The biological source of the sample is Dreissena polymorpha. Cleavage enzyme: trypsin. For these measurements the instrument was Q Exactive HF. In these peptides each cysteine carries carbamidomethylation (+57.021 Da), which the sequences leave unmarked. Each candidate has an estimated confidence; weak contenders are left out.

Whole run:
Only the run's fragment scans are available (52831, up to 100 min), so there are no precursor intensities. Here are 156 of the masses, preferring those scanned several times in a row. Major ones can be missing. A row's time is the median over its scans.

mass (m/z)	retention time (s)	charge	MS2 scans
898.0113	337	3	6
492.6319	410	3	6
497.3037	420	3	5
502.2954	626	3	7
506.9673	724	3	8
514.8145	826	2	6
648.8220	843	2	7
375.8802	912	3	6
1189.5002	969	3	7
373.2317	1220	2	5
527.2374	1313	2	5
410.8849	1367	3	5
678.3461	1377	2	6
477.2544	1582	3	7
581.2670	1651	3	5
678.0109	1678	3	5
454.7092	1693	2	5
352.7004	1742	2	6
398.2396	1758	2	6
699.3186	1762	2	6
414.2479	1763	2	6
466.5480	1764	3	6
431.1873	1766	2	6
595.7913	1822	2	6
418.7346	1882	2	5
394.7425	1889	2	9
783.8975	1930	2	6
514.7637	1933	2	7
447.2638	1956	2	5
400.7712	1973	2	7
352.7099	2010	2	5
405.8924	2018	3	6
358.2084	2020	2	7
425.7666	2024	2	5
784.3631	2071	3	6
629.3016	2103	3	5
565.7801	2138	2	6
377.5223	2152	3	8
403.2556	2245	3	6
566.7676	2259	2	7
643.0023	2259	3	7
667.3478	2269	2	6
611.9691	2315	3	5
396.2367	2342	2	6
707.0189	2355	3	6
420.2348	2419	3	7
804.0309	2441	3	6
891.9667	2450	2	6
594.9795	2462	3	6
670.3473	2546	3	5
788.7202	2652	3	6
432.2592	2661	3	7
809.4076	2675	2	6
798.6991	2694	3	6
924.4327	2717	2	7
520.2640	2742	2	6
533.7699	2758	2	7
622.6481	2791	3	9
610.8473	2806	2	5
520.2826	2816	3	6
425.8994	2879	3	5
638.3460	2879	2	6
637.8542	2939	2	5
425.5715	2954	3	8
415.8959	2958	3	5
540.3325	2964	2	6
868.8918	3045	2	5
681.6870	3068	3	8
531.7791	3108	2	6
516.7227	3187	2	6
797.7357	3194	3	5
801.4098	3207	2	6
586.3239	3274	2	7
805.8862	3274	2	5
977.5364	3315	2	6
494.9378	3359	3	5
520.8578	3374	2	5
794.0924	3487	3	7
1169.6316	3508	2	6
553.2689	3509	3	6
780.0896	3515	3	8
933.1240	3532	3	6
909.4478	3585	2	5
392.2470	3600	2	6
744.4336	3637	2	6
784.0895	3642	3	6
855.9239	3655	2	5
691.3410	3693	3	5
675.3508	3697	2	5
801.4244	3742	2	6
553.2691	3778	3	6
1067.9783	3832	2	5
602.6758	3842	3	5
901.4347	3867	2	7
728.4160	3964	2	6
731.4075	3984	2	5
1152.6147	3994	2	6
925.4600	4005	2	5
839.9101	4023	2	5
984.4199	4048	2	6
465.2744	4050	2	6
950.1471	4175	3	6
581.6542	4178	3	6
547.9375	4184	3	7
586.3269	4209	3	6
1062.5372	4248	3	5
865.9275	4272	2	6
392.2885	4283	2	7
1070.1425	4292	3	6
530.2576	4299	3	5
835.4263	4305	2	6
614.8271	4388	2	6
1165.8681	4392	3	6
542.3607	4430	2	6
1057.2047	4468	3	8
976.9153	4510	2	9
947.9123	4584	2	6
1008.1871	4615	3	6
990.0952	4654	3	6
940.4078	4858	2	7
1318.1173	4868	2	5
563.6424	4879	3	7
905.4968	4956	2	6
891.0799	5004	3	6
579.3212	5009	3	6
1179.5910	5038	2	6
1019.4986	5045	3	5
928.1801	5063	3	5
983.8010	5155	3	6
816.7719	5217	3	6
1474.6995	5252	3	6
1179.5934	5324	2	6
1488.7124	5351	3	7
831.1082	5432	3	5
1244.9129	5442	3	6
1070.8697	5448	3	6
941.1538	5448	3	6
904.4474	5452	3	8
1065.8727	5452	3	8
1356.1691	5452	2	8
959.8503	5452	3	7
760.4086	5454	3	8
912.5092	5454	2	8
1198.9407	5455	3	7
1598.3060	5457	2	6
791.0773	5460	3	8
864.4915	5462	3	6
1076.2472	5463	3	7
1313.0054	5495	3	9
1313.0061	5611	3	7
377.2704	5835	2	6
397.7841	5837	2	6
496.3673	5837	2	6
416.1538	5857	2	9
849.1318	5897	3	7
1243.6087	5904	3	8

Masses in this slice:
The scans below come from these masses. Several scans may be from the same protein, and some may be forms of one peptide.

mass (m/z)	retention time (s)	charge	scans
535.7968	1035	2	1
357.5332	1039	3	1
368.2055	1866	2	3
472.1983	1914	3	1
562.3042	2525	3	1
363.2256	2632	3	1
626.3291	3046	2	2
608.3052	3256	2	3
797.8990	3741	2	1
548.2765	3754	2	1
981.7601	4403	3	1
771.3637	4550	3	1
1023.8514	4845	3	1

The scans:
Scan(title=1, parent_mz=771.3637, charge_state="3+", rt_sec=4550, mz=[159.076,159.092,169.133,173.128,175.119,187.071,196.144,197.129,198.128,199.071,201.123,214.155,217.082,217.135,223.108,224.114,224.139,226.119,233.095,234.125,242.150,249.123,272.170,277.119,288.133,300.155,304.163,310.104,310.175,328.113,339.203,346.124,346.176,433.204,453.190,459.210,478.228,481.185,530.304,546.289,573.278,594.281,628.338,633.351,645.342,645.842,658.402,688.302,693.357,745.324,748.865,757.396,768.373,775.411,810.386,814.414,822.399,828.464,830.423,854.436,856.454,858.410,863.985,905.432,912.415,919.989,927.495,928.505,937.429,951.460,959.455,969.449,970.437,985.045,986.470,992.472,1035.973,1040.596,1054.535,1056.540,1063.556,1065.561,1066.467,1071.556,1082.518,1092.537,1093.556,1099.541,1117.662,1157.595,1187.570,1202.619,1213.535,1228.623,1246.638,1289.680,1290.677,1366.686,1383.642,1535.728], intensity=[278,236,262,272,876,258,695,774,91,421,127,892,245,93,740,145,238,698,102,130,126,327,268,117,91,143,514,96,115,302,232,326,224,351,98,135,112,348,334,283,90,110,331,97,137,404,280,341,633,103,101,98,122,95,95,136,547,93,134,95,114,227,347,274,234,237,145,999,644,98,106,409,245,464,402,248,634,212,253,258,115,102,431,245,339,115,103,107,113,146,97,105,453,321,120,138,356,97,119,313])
Fragment ions:
214.16 a2
175.12 y1
937.43 y7
1035.97 y17(2+)
693.36 y5
822.40 y6
304.16 y2
1213.54 y9
1066.47 y8
969.45 b9-NH3
986.47 b9
433.20 y3
688.30 internal PFRGDD
1082.52 b10-NH3
1228.62 b11-H2O
546.29 y4
224.14 b2-H2O
912.42 b8-NH3
339.20 b3
814.41 b7
242.15 b2
1383.64 y11
573.28 internal PFRGD
Candidate sequences: {"QLPFRGDDGIFEDEFIEER": "near certain, 99%"}
From: Sorting nexin-3 (DPMN_043234, A0A9D4D1Z1)

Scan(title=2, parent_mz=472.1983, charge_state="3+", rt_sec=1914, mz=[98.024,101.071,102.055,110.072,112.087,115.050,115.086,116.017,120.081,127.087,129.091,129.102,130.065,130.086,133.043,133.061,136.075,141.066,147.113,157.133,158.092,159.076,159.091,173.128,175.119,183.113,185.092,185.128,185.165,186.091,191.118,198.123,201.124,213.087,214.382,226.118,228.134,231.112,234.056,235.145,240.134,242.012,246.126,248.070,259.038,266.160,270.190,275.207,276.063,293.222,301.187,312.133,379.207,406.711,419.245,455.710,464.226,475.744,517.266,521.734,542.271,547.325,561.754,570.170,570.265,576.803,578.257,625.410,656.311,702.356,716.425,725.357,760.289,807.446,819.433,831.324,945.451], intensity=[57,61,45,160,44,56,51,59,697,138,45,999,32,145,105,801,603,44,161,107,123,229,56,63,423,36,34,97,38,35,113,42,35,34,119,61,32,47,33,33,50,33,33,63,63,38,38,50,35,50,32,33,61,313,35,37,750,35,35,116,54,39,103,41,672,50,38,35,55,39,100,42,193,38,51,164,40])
Fragment ions:
464.23 y7(2+)
120.08 imm. F
570.27 y9(2+)
136.08 imm. Y
175.12 y1
406.71 y6(2+)
158.09 y1-NH3
521.73 y8(2+)
133.04 imm. C(cam)
561.75 y9-NH3(2+)
248.07 a2
379.21 y3
656.31 y5
542.27 y4
112.09 imm. R-NH3
455.71 y7-NH3(2+)
276.06 b2
213.09 internal PD
185.09 internal PD-CO
Candidate sequences: {"DCPDDRNYGFR": "near certain, 99%"}
From: Uncharacterized protein (DPMN_009549, A0A9D4RYB1)

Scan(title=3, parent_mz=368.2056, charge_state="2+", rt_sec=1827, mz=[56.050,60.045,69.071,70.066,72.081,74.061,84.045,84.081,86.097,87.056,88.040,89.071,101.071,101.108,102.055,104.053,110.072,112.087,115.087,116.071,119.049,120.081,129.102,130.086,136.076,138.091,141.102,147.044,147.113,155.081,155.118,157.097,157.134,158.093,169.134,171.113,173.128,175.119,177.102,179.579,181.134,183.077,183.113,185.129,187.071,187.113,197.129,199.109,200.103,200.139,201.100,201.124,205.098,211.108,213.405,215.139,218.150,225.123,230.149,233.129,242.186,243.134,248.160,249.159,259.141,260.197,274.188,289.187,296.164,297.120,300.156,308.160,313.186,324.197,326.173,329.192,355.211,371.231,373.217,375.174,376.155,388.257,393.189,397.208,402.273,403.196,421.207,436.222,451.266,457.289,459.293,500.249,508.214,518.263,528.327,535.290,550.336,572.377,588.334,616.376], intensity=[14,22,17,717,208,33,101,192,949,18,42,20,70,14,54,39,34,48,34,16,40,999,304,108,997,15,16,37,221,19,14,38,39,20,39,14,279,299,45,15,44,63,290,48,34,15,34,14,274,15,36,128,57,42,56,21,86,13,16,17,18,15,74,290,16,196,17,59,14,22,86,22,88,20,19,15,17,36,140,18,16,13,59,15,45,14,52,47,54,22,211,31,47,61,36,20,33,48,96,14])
Fragment ions:
120.08 imm. F
86.10 imm. L/I
129.10 y1-H2O
147.11 y1
84.08 imm. K-NH3
201.12 y2-NH3
130.09 y1-NH3
84.05 imm. E-H2O
588.33 y6
218.15 y2
300.16 internal GEL
518.26 b5
289.19 y3
205.10 b2
102.06 imm. E
177.10 a2
402.27 y4
500.25 b5-H2O
200.14 y2-H2O
101.11 imm. K
Candidate sequences: {"FGELAAK": "near certain, 98%"}
From: FYN-binding protein (DPMN_083797, A0A9D3YDM2)

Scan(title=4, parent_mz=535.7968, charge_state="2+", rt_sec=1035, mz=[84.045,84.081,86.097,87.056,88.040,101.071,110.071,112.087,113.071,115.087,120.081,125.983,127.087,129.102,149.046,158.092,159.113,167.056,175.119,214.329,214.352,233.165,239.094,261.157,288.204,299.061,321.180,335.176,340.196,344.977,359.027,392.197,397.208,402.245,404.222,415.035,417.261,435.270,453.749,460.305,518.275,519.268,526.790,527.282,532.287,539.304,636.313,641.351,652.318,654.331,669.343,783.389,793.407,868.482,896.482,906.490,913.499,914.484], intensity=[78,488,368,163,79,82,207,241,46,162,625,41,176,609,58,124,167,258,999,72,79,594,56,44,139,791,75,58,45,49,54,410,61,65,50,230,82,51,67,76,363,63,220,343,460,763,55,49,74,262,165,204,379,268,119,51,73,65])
Fragment ions:
175.12 y1
539.30 y4
120.08 imm. F
233.17 a2
532.29 b4
392.20 b6(2+)
793.41 y6-NH3
86.10 imm. L/I
527.28 parent-NH3(2+)
868.48 a7
654.33 y5
112.09 imm. R-NH3
526.79 parent-H2O(2+)
110.07 imm. H
783.39 b6
669.34 b5
87.06 imm. N
288.20 y2
158.09 y1-NH3
896.48 b7
417.26 b3
88.04 imm. D
652.32 b5-NH3
453.75 y7-NH3(2+)
402.25 y3
397.21 y6-NH3(2+)
335.18 b5(2+)
636.31 y5-H2O
906.49 y7-NH3
641.35 a5
261.16 b2
Candidate sequences: {"FIRDHNLR": "near certain, 99%"}
From: Cathepsin L (DPMN_156842, A0A9D4FQK1)

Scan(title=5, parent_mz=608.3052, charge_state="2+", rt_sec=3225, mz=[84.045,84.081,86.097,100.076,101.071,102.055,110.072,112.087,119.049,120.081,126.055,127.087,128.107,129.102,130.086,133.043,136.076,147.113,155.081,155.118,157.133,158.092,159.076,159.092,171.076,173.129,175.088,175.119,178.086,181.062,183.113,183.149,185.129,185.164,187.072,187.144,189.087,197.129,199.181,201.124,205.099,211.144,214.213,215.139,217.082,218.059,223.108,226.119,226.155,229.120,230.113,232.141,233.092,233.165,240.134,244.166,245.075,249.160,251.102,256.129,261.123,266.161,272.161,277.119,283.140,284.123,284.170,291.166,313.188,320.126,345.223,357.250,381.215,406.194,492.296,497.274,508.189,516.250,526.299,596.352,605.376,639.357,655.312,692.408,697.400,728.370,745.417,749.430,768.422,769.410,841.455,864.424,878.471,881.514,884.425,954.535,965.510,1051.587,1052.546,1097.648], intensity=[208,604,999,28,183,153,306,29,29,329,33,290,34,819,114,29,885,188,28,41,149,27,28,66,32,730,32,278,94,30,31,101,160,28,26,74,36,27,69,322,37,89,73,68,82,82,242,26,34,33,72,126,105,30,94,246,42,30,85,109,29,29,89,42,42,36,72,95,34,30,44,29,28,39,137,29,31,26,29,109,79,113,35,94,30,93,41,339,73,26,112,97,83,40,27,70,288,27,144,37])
Fragment ions:
86.10 imm. L/I
136.08 imm. Y
749.43 y7
120.08 imm. F
965.51 y9
175.12 y1
223.11 a2
84.05 imm. E-H2O
102.06 imm. E
1052.55 y10
492.30 y4
232.14 y2
233.09 b2-H2O
692.41 y6
251.10 b2
878.47 y8
605.38 y5
345.22 y3
320.13 b3-H2O
112.09 imm. R-NH3
158.09 y1-NH3
Candidate sequences: {"YSSEGSLFIGR": "near certain, 99%"}
From: Uncharacterized protein (DPMN_009549, A0A9D4RYB1)

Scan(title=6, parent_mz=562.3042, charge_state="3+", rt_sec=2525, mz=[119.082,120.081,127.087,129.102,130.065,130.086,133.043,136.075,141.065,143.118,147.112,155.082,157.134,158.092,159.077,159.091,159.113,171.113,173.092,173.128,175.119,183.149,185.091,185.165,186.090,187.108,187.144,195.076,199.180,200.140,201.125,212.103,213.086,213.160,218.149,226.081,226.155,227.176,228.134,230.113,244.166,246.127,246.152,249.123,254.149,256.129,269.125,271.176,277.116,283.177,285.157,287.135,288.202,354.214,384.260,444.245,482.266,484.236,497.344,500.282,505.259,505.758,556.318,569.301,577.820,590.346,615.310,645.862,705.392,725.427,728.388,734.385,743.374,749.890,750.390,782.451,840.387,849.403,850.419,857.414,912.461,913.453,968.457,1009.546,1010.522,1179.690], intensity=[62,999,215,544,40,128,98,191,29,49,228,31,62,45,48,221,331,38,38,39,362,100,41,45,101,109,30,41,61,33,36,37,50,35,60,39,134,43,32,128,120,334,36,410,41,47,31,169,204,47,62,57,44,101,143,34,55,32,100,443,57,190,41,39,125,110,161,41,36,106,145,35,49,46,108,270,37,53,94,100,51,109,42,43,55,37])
Fragment ions:
120.08 imm. F
129.10 y1-H2O
500.28 y5
249.12 a2
782.45 y8
147.11 y1
277.12 b2
130.09 y1-NH3
590.35 y12(2+)
725.43 y7
285.16 internal GLN
218.15 y2
287.14 internal TQG
283.18 internal GPK
645.86 y13-NH3(2+)
1179.69 y12
201.13 y2-NH3
734.39 b14(2+)
200.14 y2-H2O
269.13 internal TQG-H2O
Candidate sequences: {"FETQGLNIGPKPANAK": "very likely, 90%"}
From: FYN-binding protein (DPMN_083797, A0A9D3YDM2)

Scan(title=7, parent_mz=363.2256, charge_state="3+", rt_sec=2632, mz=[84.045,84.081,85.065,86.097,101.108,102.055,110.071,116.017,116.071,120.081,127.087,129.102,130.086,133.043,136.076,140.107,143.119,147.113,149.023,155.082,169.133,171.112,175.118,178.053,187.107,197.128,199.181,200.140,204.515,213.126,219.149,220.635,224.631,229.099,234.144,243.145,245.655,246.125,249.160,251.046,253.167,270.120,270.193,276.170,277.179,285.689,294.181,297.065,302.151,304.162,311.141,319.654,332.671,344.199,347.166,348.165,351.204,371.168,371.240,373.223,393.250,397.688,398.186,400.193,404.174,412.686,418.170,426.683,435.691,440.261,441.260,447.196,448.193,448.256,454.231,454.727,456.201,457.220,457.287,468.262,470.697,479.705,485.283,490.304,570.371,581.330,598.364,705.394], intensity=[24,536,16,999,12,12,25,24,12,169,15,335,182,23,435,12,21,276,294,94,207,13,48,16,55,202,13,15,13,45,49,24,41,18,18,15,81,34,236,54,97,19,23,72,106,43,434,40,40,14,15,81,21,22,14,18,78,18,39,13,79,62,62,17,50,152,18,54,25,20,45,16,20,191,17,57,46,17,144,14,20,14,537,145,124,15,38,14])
Fragment ions:
86.10 imm. L/I
485.28 b4
84.08 imm. K-NH3
294.18 y2
129.10 y1-H2O
147.11 y1
197.13 y3(2+)
130.09 y1-NH3
120.08 imm. F
490.30 y4
457.29 a4
570.37 a5
253.17 b2-NH3
245.66 y4(2+)
393.25 y3
276.17 y2-H2O
371.24 b3
598.36 b5
270.19 b2
344.20 internal PVF
127.09 b2-NH3(2+)
243.15 b4(2+)
101.11 imm. K
Candidate sequences: {"IRTNLPVFK": "near certain, 99%"}
From: Sorting nexin-3 (DPMN_043234, A0A9D4D1Z1)

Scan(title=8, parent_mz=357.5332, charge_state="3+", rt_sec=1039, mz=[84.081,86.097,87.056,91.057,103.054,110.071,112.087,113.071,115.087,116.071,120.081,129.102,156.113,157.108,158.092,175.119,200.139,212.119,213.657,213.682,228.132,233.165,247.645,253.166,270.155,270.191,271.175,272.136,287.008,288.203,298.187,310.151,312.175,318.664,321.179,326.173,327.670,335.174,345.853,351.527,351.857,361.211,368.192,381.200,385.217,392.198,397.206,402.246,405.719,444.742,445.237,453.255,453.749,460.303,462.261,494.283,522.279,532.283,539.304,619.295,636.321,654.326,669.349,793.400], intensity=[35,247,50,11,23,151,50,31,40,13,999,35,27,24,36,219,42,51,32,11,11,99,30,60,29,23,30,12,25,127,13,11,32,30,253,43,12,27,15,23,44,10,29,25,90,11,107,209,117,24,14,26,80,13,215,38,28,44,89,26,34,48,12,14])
The same neutral mass as scan 4, in a different charge state and at about the same time. Recurring here: scan 4's b5, b5(2+), b6(2+), y1, y2, y3, y4 and y5.
Fragment ions:
120.08 imm. F
86.10 imm. L/I
175.12 y1
462.26 y7(2+)
402.25 y3
110.07 imm. H
288.20 y2
405.72 y6(2+)
397.21 y6-NH3(2+)
233.17 a2
385.22 y3-NH3
539.30 y4
453.75 y7-NH3(2+)
87.06 imm. N
112.09 imm. R-NH3
654.33 y5
532.28 b4
351.86 parent-NH3(3+)
326.17 b5-H2O(2+)
200.14 internal NL-CO
158.09 y1-NH3
636.32 y5-H2O
318.66 y5-H2O(2+)
271.18 y2-NH3
270.16 y4(2+)
522.28 y4-NH3
335.17 b5(2+)
453.26 y7-H2O(2+)
157.11 y1-H2O
351.53 parent-H2O(3+)
270.19 y2-H2O
793.40 y6-NH3
272.14 internal RD
327.67 y5(2+)
669.35 b5
392.20 b6(2+)
228.13 internal NL
Candidate sequences: {"FIRDHNLR": "near certain, 99%"}
From: Cathepsin L (DPMN_156842, A0A9D4FQK1)

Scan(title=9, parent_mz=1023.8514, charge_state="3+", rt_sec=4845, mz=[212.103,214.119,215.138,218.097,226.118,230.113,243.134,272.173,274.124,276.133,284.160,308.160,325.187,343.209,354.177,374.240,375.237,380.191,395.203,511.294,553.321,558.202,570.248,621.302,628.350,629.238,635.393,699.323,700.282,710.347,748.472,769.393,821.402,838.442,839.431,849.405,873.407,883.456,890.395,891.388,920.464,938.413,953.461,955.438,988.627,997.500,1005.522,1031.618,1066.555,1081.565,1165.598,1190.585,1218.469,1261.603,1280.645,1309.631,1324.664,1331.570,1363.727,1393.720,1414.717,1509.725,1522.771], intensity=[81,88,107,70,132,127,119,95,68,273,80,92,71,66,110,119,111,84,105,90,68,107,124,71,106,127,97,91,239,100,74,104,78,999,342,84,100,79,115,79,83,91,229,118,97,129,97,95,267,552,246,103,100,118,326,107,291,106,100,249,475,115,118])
Fragment ions:
838.44 y8
1081.57 y20(2+)
1280.65 y12
1066.56 y10
1393.72 y13
1165.60 y11
953.46 y9
230.11 b2
570.25 b5-NH3
243.13 internal LE
374.24 y4
1522.77 y14
890.40 b8-H2O
215.14 internal TL
395.20 internal THGV
511.29 y5
380.19 internal PPAN
212.10 b2-H2O
883.46 y16-NH3(2+)
891.39 b8-NH3
821.40 y8-NH3
325.19 b3-H2O
621.30 internal PETHGV
Candidate sequences: {"QTLEDAYSPPANFLEIDVLDPETHGVAK": "very likely, 90%"}
From: Sorting nexin-3 (DPMN_043234, A0A9D4D1Z1)

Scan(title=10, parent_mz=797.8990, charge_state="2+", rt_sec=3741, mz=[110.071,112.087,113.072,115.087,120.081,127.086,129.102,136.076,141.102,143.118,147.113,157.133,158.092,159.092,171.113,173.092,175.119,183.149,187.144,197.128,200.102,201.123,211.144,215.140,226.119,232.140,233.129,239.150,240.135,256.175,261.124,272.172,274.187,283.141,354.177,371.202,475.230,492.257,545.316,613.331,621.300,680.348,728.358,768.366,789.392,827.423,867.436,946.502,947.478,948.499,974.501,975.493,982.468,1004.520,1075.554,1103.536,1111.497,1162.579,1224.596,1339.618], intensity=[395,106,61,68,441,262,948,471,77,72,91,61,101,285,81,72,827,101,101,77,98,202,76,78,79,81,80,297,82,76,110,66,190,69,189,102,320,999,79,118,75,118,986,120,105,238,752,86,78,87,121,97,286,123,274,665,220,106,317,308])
Fragment ions:
492.26 y4
728.36 b6
175.12 y1
867.44 y7
1103.54 b9
136.08 imm. Y
120.08 imm. F
475.23 y4-NH3
1224.60 y10
1339.62 y11
239.15 b2-NH3
982.47 y8
827.42 b7
1111.50 y9
354.18 b3-NH3
974.50 b8
768.37 y6
613.33 b5
261.12 internal PY
112.09 imm. R-NH3
789.39 parent-NH3(2+)
371.20 b3
158.09 y1-NH3
946.50 a8
232.14 y2
233.13 internal PY-CO
256.18 b2
621.30 y5
Candidate sequences: {"VRDLEDVFEPYGR": "near certain, 99%"}
From: Uncharacterized protein (DPMN_009549, A0A9D4RYB1)

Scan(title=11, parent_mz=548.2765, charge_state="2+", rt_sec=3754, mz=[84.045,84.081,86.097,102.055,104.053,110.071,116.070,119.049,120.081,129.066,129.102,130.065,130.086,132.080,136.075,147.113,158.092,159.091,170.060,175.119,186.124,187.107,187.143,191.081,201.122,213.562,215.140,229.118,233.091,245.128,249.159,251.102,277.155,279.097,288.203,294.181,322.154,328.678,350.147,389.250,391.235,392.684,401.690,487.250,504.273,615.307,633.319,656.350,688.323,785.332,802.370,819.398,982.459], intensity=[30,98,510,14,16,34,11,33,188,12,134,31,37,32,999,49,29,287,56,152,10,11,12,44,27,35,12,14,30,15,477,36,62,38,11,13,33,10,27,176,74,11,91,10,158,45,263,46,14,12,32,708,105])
Fragment ions:
136.08 imm. Y
819.40 y6
86.10 imm. L/I
249.16 a2
159.09 imm. W
633.32 y5
389.25 y3
504.27 y4
175.12 y1
982.46 y7
401.69 y6-NH3(2+)
277.16 b2
615.31 y5-H2O
322.15 internal YW-CO
802.37 y6-NH3
84.05 imm. E-H2O
158.09 y1-NH3
350.15 internal YW
102.06 imm. E
187.14 internal TL-CO
215.14 internal TL
288.20 y2
487.25 y4-NH3
Candidate sequences: {"LYWEDTLR": "near certain, 99%"}
From: a variant or close relative of Cathepsin L (DPMN_156842, A0A9D4FQK1)

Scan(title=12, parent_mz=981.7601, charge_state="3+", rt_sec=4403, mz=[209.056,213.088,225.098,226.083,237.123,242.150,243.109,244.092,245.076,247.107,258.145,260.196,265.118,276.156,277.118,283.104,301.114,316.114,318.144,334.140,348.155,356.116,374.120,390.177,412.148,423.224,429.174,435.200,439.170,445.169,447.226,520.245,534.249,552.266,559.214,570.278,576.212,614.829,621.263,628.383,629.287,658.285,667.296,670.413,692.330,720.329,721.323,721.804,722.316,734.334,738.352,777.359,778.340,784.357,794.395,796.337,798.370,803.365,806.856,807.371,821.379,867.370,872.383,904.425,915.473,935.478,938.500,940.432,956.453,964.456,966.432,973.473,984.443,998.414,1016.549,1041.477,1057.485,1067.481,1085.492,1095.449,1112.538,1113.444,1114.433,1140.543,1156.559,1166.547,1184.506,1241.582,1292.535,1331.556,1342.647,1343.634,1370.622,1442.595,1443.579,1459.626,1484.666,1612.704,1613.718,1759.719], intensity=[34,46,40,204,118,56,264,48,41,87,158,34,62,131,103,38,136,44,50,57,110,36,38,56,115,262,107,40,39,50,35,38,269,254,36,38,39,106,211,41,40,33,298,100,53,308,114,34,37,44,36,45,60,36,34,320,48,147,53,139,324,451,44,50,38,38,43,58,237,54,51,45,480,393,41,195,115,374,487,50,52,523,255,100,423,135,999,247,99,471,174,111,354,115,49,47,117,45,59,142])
Fragment ions:
1113.44 y9
1085.49 b9
984.44 b8
1331.56 y11
867.37 y7
998.41 y8
1067.48 b9-H2O
1370.62 b12
821.38 b7
796.34 y6
720.33 b6
667.30 y5
243.11 internal NQ
423.22 y3
552.27 y4
1241.58 b11
956.45 a8
621.26 b5
226.08 internal EN-H2O
258.15 y2-H2O
803.37 b7-H2O
1759.72 y15
301.11 internal GEN
1166.55 b10-H2O
276.16 y2
237.12 internal TY-CO
1484.67 b13
429.17 internal GENQ
277.12 internal EF
247.11 internal TY-H2O
265.12 internal TY
334.14 internal FAD
390.18 internal NQF
966.43 b8-H2O
244.09 internal EN
316.11 internal AED
245.08 internal ED
435.20 b3
374.12 internal EDE
283.10 internal GEN-H2O
Candidate sequences: {"YDRGEVTYTVGENQFADMAEDEFEK": "near certain, 99%"}
From: Cathepsin L (DPMN_156842, A0A9D4FQK1)

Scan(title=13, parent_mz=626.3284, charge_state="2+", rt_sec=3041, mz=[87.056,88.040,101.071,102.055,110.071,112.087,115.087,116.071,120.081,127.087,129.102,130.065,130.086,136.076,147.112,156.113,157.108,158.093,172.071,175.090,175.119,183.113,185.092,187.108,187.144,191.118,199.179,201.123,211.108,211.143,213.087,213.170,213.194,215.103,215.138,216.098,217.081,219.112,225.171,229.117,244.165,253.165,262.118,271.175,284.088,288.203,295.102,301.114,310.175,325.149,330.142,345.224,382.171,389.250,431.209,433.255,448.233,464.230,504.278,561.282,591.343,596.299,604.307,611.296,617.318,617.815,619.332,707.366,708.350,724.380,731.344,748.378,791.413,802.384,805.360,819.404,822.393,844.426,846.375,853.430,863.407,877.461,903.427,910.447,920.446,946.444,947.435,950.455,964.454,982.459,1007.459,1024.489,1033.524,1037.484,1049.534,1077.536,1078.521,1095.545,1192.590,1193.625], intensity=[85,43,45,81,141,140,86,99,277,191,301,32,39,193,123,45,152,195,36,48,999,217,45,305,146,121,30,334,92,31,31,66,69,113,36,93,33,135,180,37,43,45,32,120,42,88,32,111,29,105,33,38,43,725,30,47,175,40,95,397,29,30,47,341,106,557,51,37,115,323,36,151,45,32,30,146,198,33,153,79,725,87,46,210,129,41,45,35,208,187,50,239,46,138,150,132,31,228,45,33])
Compared with scan 11, the neutral mass is about 156.10 Da heavier. Shared peaks include scan 11's y1, y2, y3, y4, y6 and y7. Shifted by that mass: that scan's b2 to 433.26 (b3 here).
Fragment ions:
175.12 y1
863.41 b6
389.25 y3
617.82 parent-NH3(2+)
1095.55 y8
964.45 b7
158.09 y1-NH3
136.08 imm. Y
982.46 y7
846.38 b6-NH3
157.11 y1-H2O
748.38 b5
187.14 internal TL-CO
819.40 y6
112.09 imm. R-NH3
1077.54 b8
271.18 y2-NH3
617.32 parent-H2O(2+)
504.28 y4
288.20 y2
102.06 imm. E
619.33 b4
433.26 b3
253.17 b2-NH3
947.44 b7-NH3
88.04 imm. D
946.44 b7-H2O
215.14 internal TL
731.34 b5-NH3
217.08 internal DT
1078.52 y8-NH3
310.18 b4(2+)
591.34 a4
Candidate sequences: {"RLYWEDTLR": "near certain, 99%"}
From: a variant or close relative of Cathepsin L (DPMN_156842, A0A9D4FQK1)
Likely interfering peptide: EVNGELYCLR/2 at m/z 626.80, with b2 229.12, y3 448.23, y4 611.30, y5 724.38, y7 910.45, y8 1024.49

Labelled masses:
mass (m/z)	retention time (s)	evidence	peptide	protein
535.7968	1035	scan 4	FIRDHNLR	Cathepsin L (A0A9D4FQK1)
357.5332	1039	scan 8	FIRDHNLR	Cathepsin L (A0A9D4FQK1)
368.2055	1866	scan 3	FGELAAK	FYN-binding protein (A0A9D3YDM2)
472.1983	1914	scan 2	DCPDDRNYGFR	Uncharacterized protein (A0A9D4RYB1)
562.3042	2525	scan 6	FETQGLNIGPKPANAK	FYN-binding protein (A0A9D3YDM2)
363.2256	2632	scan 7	IRTNLPVFK	Sorting nexin-3 (A0A9D4D1Z1)
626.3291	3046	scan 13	RLYWEDTLR	a variant or close relative of Cathepsin L (A0A9D4FQK1)
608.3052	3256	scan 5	YSSEGSLFIGR	Uncharacterized protein (A0A9D4RYB1)
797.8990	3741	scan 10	VRDLEDVFEPYGR	Uncharacterized protein (A0A9D4RYB1)
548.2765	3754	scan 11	LYWEDTLR	a variant or close relative of Cathepsin L (A0A9D4FQK1)
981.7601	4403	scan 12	YDRGEVTYTVGENQFADMAEDEFEK	Cathepsin L (A0A9D4FQK1)
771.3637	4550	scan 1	QLPFRGDDGIFEDEFIEER	Sorting nexin-3 (A0A9D4D1Z1)
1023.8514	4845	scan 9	QTLEDAYSPPANFLEIDVLDPETHGVAK	Sorting nexin-3 (A0A9D4D1Z1)

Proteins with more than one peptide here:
- Scans 1, 7 and 9: 3 peptides of Sorting nexin-3 (DPMN_043234, A0A9D4D1Z1). These scans cover residues 14-41, 51-59 and 98-116 of its 160 residues.
- Scans 2, 5 and 10: 3 peptides of Uncharacterized protein (DPMN_009549, A0A9D4RYB1). These scans cover residues 5-15, 22-34 and 122-132 of its 209 residues.
- Scans 3 and 6: 2 peptides of FYN-binding protein (DPMN_083797, A0A9D3YDM2). These scans cover residues 29-44 and 186-192 of its 621 residues.
- Scans 4, 8, 11, 12 and 13: 4 peptides of Cathepsin L (DPMN_156842, A0A9D4FQK1) or of its close relatives.